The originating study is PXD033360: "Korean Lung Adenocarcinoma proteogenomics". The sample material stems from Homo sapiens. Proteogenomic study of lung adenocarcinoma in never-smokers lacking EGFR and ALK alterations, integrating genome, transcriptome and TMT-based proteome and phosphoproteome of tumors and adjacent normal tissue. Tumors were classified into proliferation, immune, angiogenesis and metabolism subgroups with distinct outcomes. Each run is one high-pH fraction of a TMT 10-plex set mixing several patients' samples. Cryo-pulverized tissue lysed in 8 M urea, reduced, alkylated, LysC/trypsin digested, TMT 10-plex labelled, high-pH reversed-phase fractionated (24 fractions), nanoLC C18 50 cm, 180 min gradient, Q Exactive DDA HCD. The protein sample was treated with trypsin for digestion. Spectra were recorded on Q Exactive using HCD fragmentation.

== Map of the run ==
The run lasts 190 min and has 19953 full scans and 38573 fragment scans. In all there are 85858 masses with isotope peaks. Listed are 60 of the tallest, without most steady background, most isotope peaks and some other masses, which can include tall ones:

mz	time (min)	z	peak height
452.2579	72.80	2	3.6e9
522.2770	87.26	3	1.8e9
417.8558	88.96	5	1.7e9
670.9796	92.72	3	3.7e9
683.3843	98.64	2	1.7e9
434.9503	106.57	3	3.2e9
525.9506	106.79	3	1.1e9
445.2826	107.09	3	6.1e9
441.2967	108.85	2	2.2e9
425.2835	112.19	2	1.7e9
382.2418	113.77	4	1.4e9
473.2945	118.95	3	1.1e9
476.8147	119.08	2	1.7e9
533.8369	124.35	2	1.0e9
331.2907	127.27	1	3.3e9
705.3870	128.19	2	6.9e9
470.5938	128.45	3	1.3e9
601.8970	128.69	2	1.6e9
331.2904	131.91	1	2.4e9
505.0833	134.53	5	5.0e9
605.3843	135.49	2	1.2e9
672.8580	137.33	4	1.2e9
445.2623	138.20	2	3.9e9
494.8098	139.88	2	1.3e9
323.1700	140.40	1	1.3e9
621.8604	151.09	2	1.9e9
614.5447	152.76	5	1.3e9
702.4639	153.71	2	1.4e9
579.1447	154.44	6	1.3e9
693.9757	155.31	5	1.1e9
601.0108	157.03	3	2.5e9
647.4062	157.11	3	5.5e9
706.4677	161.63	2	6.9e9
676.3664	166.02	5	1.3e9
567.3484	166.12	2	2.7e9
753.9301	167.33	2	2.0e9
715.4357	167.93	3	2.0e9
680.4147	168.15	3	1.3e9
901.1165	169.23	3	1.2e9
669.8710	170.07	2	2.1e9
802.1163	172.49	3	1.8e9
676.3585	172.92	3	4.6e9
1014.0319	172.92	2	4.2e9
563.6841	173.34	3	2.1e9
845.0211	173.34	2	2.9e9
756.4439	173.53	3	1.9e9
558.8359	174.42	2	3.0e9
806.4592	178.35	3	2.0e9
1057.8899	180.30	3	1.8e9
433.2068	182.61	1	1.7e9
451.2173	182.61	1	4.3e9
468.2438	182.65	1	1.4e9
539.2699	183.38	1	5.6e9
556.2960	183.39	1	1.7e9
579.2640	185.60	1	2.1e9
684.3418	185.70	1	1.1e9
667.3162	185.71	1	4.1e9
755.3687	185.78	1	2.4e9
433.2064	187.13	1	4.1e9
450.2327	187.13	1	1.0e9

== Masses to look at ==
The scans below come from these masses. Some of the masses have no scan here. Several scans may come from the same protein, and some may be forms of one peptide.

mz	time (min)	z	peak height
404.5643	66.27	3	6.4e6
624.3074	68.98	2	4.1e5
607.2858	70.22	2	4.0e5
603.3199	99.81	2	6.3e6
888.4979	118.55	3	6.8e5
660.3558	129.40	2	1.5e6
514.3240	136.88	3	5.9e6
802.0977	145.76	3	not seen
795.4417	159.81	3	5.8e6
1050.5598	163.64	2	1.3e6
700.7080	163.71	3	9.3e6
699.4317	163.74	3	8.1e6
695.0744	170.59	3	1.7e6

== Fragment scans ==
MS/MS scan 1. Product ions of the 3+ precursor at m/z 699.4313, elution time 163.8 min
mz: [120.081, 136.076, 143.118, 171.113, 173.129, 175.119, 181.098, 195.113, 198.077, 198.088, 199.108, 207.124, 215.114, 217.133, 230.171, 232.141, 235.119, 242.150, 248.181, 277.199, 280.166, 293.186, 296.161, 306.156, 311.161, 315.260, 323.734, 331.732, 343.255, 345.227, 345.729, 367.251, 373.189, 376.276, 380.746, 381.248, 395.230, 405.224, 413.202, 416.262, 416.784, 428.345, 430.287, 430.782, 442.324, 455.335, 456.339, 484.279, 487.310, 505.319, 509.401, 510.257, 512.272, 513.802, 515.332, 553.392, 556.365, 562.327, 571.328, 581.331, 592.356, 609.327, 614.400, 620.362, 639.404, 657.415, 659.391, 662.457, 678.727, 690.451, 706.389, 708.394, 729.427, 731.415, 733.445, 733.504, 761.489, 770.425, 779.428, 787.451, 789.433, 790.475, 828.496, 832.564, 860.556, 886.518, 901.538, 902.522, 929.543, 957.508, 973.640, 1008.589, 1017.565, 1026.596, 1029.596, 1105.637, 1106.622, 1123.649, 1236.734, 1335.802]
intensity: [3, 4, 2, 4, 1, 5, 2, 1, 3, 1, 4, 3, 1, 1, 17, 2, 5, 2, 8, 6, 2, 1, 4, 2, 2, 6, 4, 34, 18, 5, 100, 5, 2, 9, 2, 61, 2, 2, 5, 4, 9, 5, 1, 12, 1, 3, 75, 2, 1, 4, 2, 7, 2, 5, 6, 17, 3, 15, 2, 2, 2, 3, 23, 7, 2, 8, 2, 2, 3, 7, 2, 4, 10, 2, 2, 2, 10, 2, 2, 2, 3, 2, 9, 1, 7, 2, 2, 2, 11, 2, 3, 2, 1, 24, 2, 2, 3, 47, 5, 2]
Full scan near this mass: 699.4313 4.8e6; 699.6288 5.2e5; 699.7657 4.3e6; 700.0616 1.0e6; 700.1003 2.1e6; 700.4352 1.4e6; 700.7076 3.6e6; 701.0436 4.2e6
Fragment matches: 175.119 y1, 232.141 y2, 345.227 y3, 416.262 y4, 515.332 y5, 614.400 y6, 729.427 y7, 828.496 y8, 929.543 y9, 1026.596 y10, 513.802 y10 2+, 1123.649 y11, 562.327 y11 2+, 1236.734 y12, 1335.802 y13, 343.255 b1, 456.339 b2, 553.392 b3, 690.451 b4, 345.729 b4 2+, 761.489 b5, 381.248 b5 2+, 860.556 b6, 430.782 b6 2+, 973.640 b7, 215.114 y2-NH3, 1008.589 y10-H2O, 1105.637 y11-H2O, 1106.622 y11-NH3, 315.260 a1, 428.345 a2, 662.457 a4, 832.564 a6, 143.118 int. AV-CO, 171.113 int. AV, 181.098 int. PT-H2O, 195.113 int. PP, 199.108 int. PT, 207.124 int. PH-CO, 235.119 int. PH, 242.150 int. ALG, 296.161 int. PPT, 306.156 int. PHA, 395.230 int. PPTV, 405.224 int. PHAV, 413.202 int. PTVD, 510.257 int. PPTVD, 512.272 int. PTVDV, 609.327 int. PPTVDV, 230.171 tag ion
First choice: (+229.16)-LIPHAVLPPTVDVVALGR [99%]

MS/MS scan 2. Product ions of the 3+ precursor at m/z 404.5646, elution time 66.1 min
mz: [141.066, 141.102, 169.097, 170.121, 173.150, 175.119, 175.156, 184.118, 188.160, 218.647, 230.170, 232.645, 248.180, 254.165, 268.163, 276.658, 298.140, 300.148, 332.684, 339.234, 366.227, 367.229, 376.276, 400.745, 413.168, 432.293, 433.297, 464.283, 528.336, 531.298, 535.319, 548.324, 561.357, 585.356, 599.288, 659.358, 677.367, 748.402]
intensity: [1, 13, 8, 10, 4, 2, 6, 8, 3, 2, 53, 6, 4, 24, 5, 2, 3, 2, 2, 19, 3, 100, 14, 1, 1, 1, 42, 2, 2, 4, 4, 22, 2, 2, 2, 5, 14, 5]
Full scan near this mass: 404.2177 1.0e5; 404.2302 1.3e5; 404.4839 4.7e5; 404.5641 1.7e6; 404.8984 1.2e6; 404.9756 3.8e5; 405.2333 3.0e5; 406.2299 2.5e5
Fragment matches: 376.276 y1, 433.297 y2, 548.324 y3, 677.367 y4, 748.402 y5, 367.229 b1, 184.118 b1 2+, 464.283 b2, 232.645 b2 2+, 535.319 b3, 268.163 b3 2+, 332.684 b4 2+, 531.298 y3-NH3, 659.358 y4-H2O, 339.234 a1, 141.102 int. PA-CO, 169.097 int. PA, 298.140 int. PAE, 413.168 int. PAEN(+0.98), 230.170 tag ion
First choice: (+229.16)-HPAEN(+0.98)GK(+229.16) [99%]

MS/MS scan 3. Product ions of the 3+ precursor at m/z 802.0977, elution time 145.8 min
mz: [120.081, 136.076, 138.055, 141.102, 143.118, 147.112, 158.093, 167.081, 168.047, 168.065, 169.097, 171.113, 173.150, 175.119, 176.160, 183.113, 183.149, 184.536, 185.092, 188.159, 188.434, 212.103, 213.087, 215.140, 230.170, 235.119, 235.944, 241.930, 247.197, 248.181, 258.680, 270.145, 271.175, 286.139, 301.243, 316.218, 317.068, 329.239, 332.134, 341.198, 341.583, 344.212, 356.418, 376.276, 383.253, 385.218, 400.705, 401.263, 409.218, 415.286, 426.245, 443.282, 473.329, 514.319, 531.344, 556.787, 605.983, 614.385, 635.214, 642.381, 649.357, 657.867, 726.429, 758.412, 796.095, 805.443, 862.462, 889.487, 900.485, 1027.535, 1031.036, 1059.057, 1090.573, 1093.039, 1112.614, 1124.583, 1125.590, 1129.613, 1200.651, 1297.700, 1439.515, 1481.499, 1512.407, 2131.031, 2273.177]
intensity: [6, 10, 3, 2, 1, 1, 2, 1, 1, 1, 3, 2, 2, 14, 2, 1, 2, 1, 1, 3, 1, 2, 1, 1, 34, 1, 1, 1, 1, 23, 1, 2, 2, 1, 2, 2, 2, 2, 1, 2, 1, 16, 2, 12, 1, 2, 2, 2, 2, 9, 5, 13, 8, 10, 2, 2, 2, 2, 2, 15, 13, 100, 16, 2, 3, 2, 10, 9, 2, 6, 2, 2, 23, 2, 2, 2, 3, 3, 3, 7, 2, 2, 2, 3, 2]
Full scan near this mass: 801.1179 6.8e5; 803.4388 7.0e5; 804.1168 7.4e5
Fragment matches: 175.119 y1, 726.429 y6, 889.487 y7, 657.867 y11 2+, 1031.036 y18 2+, 344.212 b1, 443.282 b2, 514.319 b3, 642.381 b4, 805.443 b5, 862.462 b6, 1090.573 b8, 758.412 b12 2+, 1059.057 b17 2+, 158.093 y1-NH3, 271.175 y2-NH3, 385.218 y3-NH3, 1129.613 y9-NH3, 1200.651 y10-NH3, 1297.700 y11-NH3, 649.357 y11-NH3 2+, 316.218 a1, 415.286 a2, 614.385 a4, 796.095 precursor-H2O 3+, 141.102 int. PA-CO, 143.118 int. VA-CO, 169.097 int. PA, 171.113 int. VA, 185.092 int. DP-CO, 212.103 int. PN, 213.087 int. DP, 270.145 int. PAT, 286.139 int. GLD, 426.245 int. PATR, 136.076 immonium Y, 230.170 tag ion
First choice: (+229.16)-NVAQYGLDPATRYPNLNLR [90%]

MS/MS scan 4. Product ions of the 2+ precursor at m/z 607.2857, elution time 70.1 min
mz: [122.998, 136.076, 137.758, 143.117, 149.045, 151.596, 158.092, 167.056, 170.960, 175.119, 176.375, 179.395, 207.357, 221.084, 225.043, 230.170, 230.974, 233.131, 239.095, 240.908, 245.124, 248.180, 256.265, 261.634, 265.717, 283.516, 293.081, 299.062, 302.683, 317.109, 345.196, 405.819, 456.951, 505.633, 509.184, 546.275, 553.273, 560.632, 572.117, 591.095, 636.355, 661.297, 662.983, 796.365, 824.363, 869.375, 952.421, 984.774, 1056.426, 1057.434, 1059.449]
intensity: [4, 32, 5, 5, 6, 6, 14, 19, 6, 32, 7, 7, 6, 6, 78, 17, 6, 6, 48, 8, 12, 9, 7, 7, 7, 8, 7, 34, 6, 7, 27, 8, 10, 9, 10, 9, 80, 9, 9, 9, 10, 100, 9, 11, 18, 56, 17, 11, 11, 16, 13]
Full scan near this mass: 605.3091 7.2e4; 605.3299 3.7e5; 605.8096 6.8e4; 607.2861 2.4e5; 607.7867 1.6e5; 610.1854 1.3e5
Fragment matches: 175.119 y1, 553.273 y4, 869.375 y8, 345.196 b1, 546.275 b4, 661.297 b5, 824.363 b6, 952.421 b7, 158.092 y1-NH3, 245.124 y2-NH3, 796.365 a6, 317.109 int. GSGD, 136.076 immonium Y, 230.170 tag ion
First choice: (+229.16)-DGSGDYQSR [98%]

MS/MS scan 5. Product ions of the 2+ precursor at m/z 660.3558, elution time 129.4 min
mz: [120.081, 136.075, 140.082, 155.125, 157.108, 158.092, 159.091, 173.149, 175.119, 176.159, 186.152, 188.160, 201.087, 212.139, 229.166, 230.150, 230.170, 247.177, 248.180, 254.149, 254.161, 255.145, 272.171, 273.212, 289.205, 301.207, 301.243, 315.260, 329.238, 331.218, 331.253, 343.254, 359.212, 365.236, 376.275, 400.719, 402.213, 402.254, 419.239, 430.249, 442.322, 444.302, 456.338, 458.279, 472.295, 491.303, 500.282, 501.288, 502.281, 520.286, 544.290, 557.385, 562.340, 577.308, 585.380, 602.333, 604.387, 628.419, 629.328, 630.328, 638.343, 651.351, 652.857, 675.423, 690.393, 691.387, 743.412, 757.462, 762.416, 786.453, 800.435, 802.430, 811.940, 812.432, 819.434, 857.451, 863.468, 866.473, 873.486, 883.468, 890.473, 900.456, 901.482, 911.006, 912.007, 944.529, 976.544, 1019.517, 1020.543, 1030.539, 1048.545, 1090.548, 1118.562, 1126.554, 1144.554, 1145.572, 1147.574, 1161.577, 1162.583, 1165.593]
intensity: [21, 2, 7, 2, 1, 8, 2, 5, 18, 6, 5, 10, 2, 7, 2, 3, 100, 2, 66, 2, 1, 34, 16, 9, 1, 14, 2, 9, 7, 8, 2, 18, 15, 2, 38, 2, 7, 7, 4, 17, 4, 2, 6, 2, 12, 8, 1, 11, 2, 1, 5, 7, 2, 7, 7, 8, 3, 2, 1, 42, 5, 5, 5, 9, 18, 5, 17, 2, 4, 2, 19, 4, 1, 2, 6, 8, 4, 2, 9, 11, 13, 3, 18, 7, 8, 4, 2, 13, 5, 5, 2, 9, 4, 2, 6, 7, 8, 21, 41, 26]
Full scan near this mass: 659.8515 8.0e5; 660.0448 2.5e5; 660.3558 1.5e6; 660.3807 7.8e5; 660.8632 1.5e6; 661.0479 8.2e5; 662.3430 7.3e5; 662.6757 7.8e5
Fragment matches: 175.119 y1, 272.171 y2, 419.239 y3, 520.286 y4, 577.308 y5, 690.393 y6, 819.434 y7, 890.473 y8, 1019.517 y9, 301.207 b1, 430.249 b2, 501.288 b3, 630.328 b4, 743.412 b5, 800.435 b6, 901.482 b7, 1048.545 b8, 157.108 y1-H2O, 158.092 y1-NH3, 254.161 y2-H2O, 255.145 y2-NH3, 402.213 y3-NH3, 502.281 y4-H2O, 883.468 b7-H2O, 1030.539 b8-H2O, 273.212 a1, 402.254 a2, 602.333 a4, 873.486 a7, 651.351 precursor-H2O 2+, 120.081 immonium F, 230.170 tag ion
First choice: (+229.16)-AEAELGTFPR [90%]
Apparently also in the isolation window: (+229.16)-LLTAEADK(+229.16), 2+, precursor 659.90. Ions: 376.275 y1, 456.338 b2, 491.303 y2, 557.385 b3, 562.340 y3, 628.419 b4, 757.462 b5, 762.416 y5, 863.468 y6, 976.544 y7

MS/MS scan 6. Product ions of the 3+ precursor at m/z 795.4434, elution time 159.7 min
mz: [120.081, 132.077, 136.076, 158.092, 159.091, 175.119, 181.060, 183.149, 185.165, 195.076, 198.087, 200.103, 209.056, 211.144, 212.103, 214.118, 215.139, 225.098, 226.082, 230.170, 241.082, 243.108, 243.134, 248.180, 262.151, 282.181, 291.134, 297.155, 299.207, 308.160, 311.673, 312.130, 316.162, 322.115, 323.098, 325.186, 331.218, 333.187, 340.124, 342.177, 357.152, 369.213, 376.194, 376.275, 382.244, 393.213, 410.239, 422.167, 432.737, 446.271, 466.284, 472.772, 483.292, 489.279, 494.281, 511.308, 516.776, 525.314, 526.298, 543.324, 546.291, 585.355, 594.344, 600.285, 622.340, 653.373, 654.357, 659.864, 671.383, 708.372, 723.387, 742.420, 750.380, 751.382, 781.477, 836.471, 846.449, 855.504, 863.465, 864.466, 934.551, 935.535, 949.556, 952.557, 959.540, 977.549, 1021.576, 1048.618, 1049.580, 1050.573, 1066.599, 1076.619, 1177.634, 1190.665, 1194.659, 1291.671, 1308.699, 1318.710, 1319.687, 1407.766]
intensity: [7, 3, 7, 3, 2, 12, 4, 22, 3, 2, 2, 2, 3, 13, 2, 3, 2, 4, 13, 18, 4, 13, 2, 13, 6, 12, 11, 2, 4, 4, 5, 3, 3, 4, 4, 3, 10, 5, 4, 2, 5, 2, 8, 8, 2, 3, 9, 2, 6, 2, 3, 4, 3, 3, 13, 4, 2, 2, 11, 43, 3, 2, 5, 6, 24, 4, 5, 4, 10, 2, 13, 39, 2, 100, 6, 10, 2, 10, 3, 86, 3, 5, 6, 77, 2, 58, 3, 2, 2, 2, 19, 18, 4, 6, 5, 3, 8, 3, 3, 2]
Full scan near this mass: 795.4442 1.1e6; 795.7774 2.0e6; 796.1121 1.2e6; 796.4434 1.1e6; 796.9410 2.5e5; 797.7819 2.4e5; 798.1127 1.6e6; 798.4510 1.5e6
Fragment matches: 175.119 y1, 262.151 y2, 333.187 y3, 446.271 y4, 543.324 y5, 671.383 y6, 742.420 y7, 855.504 y8, 952.557 y9, 1066.599 y10, 1194.659 y11, 1308.699 y12, 1407.766 y13, 331.218 b1, 494.281 b2, 622.340 b3, 751.382 b4, 864.466 b5, 977.549 b6, 1076.619 b7, 1190.665 b8, 1318.710 b9, 158.092 y1-NH3, 316.162 y3-NH3, 525.314 y5-H2O, 526.298 y5-NH3, 653.373 y6-H2O, 654.357 y6-NH3, 934.551 y9-H2O, 935.535 y9-NH3, 1049.580 y10-NH3, 1177.634 y11-NH3, 1291.671 y12-NH3, 846.449 b5-H2O, 959.540 b6-H2O, 466.284 a2, 594.344 a3, 723.387 a4, 836.471 a5, 949.556 a6, 1048.618 a7, 183.149 int. PI-CO, 200.103 int. AQ, 211.144 int. PI, 212.103 int. NP, 214.118 int. VN, 215.139 int. EL-CO, 243.108 int. NQ, 243.134 int. EL, 282.181 int. PIA, 297.155 int. AQP, 325.186 int. NPI, 342.177 int. VNQ, 357.152 int. NQN, 369.213 int. PLAS, 410.239 int. PIAQ, 136.076 immonium Y, 230.170 tag ion
First choice: (+229.16)-TYQELLVNQNPIAQPLASR [99%]

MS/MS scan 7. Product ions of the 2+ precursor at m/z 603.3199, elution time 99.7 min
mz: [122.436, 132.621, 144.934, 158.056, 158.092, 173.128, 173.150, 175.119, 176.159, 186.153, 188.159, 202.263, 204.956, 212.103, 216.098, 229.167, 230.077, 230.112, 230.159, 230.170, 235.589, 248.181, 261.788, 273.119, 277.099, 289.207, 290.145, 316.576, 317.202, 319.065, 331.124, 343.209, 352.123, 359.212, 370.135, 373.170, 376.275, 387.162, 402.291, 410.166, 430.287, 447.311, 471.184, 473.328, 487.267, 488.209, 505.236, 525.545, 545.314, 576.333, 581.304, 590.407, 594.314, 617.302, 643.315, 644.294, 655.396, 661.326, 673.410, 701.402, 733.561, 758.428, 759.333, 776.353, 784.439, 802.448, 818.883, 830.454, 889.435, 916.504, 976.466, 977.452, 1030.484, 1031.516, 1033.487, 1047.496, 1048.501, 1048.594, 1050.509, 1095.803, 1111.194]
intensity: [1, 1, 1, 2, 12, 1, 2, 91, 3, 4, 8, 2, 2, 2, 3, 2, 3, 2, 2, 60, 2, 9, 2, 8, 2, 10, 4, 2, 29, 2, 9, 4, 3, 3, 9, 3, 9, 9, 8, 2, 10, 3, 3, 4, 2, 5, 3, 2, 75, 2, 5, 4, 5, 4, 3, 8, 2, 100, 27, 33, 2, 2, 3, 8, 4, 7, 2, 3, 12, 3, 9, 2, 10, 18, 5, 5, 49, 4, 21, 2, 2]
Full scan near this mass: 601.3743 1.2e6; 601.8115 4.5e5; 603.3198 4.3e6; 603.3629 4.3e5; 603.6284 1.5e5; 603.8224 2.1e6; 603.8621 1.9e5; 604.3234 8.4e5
Fragment matches: 175.119 y1, 290.145 y2, 505.236 y4, 661.326 y6, 776.353 y7, 889.435 y8, 317.202 b1, 430.287 b2, 545.314 b3, 701.402 b5, 802.448 b6, 1031.516 b8, 158.092 y1-NH3, 273.119 y2-NH3, 387.162 y3-NH3, 488.209 y4-NH3, 643.315 y6-H2O, 644.294 y6-NH3, 759.333 y7-NH3, 784.439 b6-H2O, 289.207 a1, 402.291 a2, 673.410 a5, 594.314 precursor-H2O 2+, 216.098 int. TN, 230.077 int. ND, 331.124 int. TND, 373.170 int. DGVT, 230.170 tag ion
First choice: (+229.16)-SLDGVTNDR [99%]

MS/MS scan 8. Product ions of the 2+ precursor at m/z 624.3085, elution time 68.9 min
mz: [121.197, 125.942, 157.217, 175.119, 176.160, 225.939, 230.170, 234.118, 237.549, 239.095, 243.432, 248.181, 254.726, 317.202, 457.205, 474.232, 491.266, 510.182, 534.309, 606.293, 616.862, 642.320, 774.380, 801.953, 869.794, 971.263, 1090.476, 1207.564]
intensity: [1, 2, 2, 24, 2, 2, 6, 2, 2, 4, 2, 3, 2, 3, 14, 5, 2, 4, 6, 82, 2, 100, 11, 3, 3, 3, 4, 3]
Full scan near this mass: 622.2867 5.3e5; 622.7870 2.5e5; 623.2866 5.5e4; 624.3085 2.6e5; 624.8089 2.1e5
Fragment matches: 175.119 y1, 474.232 y4, 642.320 y6, 317.202 b1, 491.266 b3, 606.293 b4, 774.380 b6, 457.205 y4-NH3, 230.170 tag ion
First choice: (+229.16)-SSSDPAPSDR [98%]

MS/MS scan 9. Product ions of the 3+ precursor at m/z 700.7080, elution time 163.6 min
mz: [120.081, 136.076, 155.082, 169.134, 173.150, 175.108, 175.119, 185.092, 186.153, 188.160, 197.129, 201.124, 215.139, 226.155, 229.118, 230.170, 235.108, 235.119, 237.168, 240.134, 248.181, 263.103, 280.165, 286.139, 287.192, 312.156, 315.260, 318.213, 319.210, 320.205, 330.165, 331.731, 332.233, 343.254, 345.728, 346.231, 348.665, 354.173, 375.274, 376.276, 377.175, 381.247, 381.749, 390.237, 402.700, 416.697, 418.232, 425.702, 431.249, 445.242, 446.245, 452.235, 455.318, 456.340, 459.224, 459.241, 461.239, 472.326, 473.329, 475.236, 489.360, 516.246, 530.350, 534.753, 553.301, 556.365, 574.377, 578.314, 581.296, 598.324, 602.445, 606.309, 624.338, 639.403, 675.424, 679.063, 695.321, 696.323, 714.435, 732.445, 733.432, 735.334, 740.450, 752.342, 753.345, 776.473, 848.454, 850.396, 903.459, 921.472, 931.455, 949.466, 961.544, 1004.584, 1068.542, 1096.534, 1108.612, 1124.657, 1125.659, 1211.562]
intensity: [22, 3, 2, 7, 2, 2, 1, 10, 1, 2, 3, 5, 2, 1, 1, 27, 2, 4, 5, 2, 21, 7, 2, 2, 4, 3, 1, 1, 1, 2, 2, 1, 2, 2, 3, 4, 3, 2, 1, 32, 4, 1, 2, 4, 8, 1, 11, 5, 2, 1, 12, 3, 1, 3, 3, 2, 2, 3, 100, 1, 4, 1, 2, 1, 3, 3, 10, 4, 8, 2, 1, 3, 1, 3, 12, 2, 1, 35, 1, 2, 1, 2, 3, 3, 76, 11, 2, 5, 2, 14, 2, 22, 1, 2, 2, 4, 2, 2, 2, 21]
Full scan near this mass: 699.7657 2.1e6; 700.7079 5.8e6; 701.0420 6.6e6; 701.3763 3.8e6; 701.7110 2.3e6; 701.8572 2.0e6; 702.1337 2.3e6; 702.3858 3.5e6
Fragment matches: 376.276 y1, 473.329 y2, 237.168 y2 2+, 574.377 y3, 675.424 y4, 776.473 y5, 1004.584 y7, 287.192 b1, 418.232 b2, 581.296 b3, 696.323 b4, 753.345 b5, 850.396 b6, 949.466 b7, 1096.534 b8, 1211.562 b9, 455.318 y2-H2O, 556.365 y3-H2O, 735.334 b5-H2O, 931.455 b7-H2O, 390.237 a2, 553.301 a3, 921.472 a7, 1068.542 a8, 155.082 int. GP, 169.134 int. PV-CO, 197.129 int. PV, 201.124 int. DL-CO, 215.139 int. LT, 229.118 int. DL, 235.108 int. FD-CO, 263.103 int. FD, 312.156 int. DLT-H2O, 330.165 int. DLT, 459.224 int. PVFD, 120.081 immonium F, 136.076 immonium Y, 230.170 tag ion
First choice: (+229.16)-GMYDGPVFDLTTTPK(+229.16) [99%]

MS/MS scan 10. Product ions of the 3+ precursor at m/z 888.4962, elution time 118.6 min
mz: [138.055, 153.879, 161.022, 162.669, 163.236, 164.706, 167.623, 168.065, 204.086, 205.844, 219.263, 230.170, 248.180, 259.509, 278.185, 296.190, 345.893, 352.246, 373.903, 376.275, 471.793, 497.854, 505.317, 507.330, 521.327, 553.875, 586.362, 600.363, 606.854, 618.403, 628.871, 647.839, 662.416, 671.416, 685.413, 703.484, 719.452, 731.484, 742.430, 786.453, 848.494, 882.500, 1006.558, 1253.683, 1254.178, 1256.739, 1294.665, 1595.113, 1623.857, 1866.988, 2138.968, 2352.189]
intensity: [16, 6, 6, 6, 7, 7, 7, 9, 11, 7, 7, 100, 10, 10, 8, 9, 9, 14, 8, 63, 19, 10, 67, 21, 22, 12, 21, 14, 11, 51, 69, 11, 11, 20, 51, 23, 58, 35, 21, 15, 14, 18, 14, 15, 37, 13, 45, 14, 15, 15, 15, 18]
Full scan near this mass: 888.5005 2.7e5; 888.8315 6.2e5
Fragment matches: 376.275 y1, 505.317 y2, 618.403 y3, 719.452 y4, 848.494 y5, 1006.558 y7, 1294.665 y11, 647.839 y11 2+, 731.484 b3, 471.793 b6 2+, 521.327 b7 2+, 600.363 b9 2+, 1256.739 b10, 628.871 b10 2+, 685.413 b11 2+, 742.430 b13 2+, 703.484 a3, 882.500 precursor-H2O 3+, 230.170 tag ion
First choice: (+229.16)-GSK(+229.16)PGGVGTGLGGSSGTETLEK(+229.16) [99%]

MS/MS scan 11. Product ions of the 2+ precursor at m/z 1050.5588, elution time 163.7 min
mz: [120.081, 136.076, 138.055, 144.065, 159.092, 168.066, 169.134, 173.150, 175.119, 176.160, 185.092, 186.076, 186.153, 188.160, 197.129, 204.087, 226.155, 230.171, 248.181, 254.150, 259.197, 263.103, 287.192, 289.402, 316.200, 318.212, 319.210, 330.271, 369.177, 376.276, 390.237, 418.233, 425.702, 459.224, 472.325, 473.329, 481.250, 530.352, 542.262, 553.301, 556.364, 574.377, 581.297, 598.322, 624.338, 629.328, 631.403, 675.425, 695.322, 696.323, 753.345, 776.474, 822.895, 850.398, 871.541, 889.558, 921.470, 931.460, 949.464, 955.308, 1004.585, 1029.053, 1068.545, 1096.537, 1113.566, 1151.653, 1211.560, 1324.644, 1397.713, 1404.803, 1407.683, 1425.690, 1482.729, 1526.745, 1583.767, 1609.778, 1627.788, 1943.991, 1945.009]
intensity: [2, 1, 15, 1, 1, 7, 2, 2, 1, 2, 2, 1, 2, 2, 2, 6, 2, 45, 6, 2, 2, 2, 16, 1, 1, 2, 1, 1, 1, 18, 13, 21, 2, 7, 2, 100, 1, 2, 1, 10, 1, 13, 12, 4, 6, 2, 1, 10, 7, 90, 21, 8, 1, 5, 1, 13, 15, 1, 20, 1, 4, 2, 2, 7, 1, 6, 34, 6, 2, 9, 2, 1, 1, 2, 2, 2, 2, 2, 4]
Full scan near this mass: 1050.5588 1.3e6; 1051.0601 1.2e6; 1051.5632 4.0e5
Same neutral mass as scan 9, at another charge and at about the same time. Recurring here: that scan's b8, b9, y1, y2, y3, y4, y5 and y7.
Fragment matches: 376.276 y1, 473.329 y2, 574.377 y3, 675.425 y4, 776.474 y5, 889.558 y6, 1004.585 y7, 1151.653 y8, 1404.803 y11, 287.192 b1, 418.233 b2, 581.297 b3, 696.323 b4, 753.345 b5, 850.398 b6, 949.464 b7, 1096.537 b8, 1211.560 b9, 1324.644 b10, 1425.690 b11, 1526.745 b12, 1627.788 b13, 556.364 y3-H2O, 871.541 y6-H2O, 931.460 b7-H2O, 1407.683 b11-H2O, 1609.778 b13-H2O, 259.197 a1, 390.237 a2, 553.301 a3, 921.470 a7, 1068.545 a8, 169.134 int. PV-CO, 197.129 int. PV, 254.150 int. GPV, 263.103 int. FD, 369.177 int. DGPV, 459.224 int. PVFD, 120.081 immonium F, 136.076 immonium Y, 230.171 tag ion
First choice: (+229.16)-GMYDGPVFDLTTTPK(+229.16) [99%]

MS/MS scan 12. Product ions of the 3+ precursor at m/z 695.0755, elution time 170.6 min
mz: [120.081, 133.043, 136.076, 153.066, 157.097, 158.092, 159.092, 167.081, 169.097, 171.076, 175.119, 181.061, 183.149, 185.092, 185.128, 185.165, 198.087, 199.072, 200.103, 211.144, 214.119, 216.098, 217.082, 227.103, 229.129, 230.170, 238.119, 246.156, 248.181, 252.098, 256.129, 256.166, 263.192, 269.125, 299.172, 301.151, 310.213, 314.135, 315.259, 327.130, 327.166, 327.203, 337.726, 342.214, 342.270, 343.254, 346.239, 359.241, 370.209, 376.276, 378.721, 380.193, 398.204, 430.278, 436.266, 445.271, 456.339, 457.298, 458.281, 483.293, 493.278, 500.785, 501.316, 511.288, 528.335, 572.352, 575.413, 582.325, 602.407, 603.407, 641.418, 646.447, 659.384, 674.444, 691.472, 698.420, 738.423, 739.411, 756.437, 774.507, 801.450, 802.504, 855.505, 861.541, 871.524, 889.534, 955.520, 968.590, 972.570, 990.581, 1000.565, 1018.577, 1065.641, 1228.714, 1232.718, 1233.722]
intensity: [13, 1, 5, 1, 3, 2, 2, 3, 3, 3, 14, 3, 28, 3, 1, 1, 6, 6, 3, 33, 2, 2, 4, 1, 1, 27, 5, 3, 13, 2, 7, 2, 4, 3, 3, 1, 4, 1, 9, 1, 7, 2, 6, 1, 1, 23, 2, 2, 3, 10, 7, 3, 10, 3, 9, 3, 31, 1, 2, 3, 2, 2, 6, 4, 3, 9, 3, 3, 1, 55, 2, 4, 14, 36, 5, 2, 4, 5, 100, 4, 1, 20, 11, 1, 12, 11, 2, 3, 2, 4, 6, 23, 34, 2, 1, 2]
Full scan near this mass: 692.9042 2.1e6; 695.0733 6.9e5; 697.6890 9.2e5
Fragment matches: 175.119 y1, 246.156 y2, 359.241 y3, 430.278 y4, 501.316 y5, 572.352 y6, 659.384 y7, 756.437 y8, 378.721 y8 2+, 855.505 y9, 968.590 y10, 1065.641 y11, 343.254 b1, 456.339 b2, 603.407 b3, 674.444 b4, 802.504 b5, 889.534 b6, 1018.577 b7, 1228.714 b9, 158.092 y1-NH3, 229.129 y2-NH3, 342.214 y3-NH3, 738.423 y8-H2O, 739.411 y8-NH3, 370.209 y8-NH3 2+, 871.524 b6-H2O, 1000.565 b7-H2O, 315.259 a1, 575.413 a3, 646.447 a4, 774.507 a5, 861.541 a6, 990.581 a7, 157.097 int. PS-CO, 167.081 int. PS-H2O, 183.149 int. PL-CO, 185.092 int. PS, 185.128 int. AL, 198.087 int. QS-H2O, 199.072 int. SE-H2O, 200.103 int. AQ, 211.144 int. PL, 214.119 int. AAA, 216.098 int. QS, 217.082 int. SE, 227.103 int. EP, 238.119 int. PSA-H2O, 256.129 int. PSA, 256.166 int. AAL, 301.151 int. SAAA, 310.213 int. PLV, 314.135 int. SEP, 327.166 int. PSAA, 327.203 int. AAAL, 398.204 int. PSAAA, 511.288 int. PSAAAL, 120.081 immonium F, 230.170 tag ion
First choice: (+229.16)-ILFAQSEPLVPSAAALAR [99%]

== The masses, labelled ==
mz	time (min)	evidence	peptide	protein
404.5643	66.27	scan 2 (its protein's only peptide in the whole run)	(+229.16)-HPAEN(+0.98)GK(+229.16)	B2M (rests on one peptide)
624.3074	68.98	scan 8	(+229.16)-SSSDPAPSDR	NHSL3
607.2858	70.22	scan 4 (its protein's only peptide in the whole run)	(+229.16)-DGSGDYQSR	MINK1 (rests on one peptide)
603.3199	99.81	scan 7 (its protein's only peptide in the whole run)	(+229.16)-SLDGVTNDR	DHCR7 (rests on one peptide)
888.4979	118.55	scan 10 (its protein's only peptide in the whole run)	(+229.16)-GSK(+229.16)PGGVGTGLGGSSGTETLEK(+229.16)	OTUD7B (rests on one peptide)
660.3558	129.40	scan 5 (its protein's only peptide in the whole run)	(+229.16)-AEAELGTFPR	BLOC1S4 (rests on one peptide)
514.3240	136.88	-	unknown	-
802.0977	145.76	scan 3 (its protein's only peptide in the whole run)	(+229.16)-NVAQYGLDPATRYPNLNLR	MICAL1 (rests on one peptide)
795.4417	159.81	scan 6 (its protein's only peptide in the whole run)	(+229.16)-TYQELLVNQNPIAQPLASR	NHP2 (rests on one peptide)
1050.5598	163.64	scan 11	(+229.16)-GMYDGPVFDLTTTPK(+229.16)	DPYSL3
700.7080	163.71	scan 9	(+229.16)-GMYDGPVFDLTTTPK(+229.16)	DPYSL3
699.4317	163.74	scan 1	(+229.16)-LIPHAVLPPTVDVVALGR	NHSL3
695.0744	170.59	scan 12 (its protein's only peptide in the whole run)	(+229.16)-ILFAQSEPLVPSAAALAR	FAM83H (rests on one peptide)

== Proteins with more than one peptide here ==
- Scans 1 and 8: 2 peptides of NHS-like protein 3 (NHSL3, Q9P206). These scans cover residues 295-312 and 577-586 of its 1035 residues.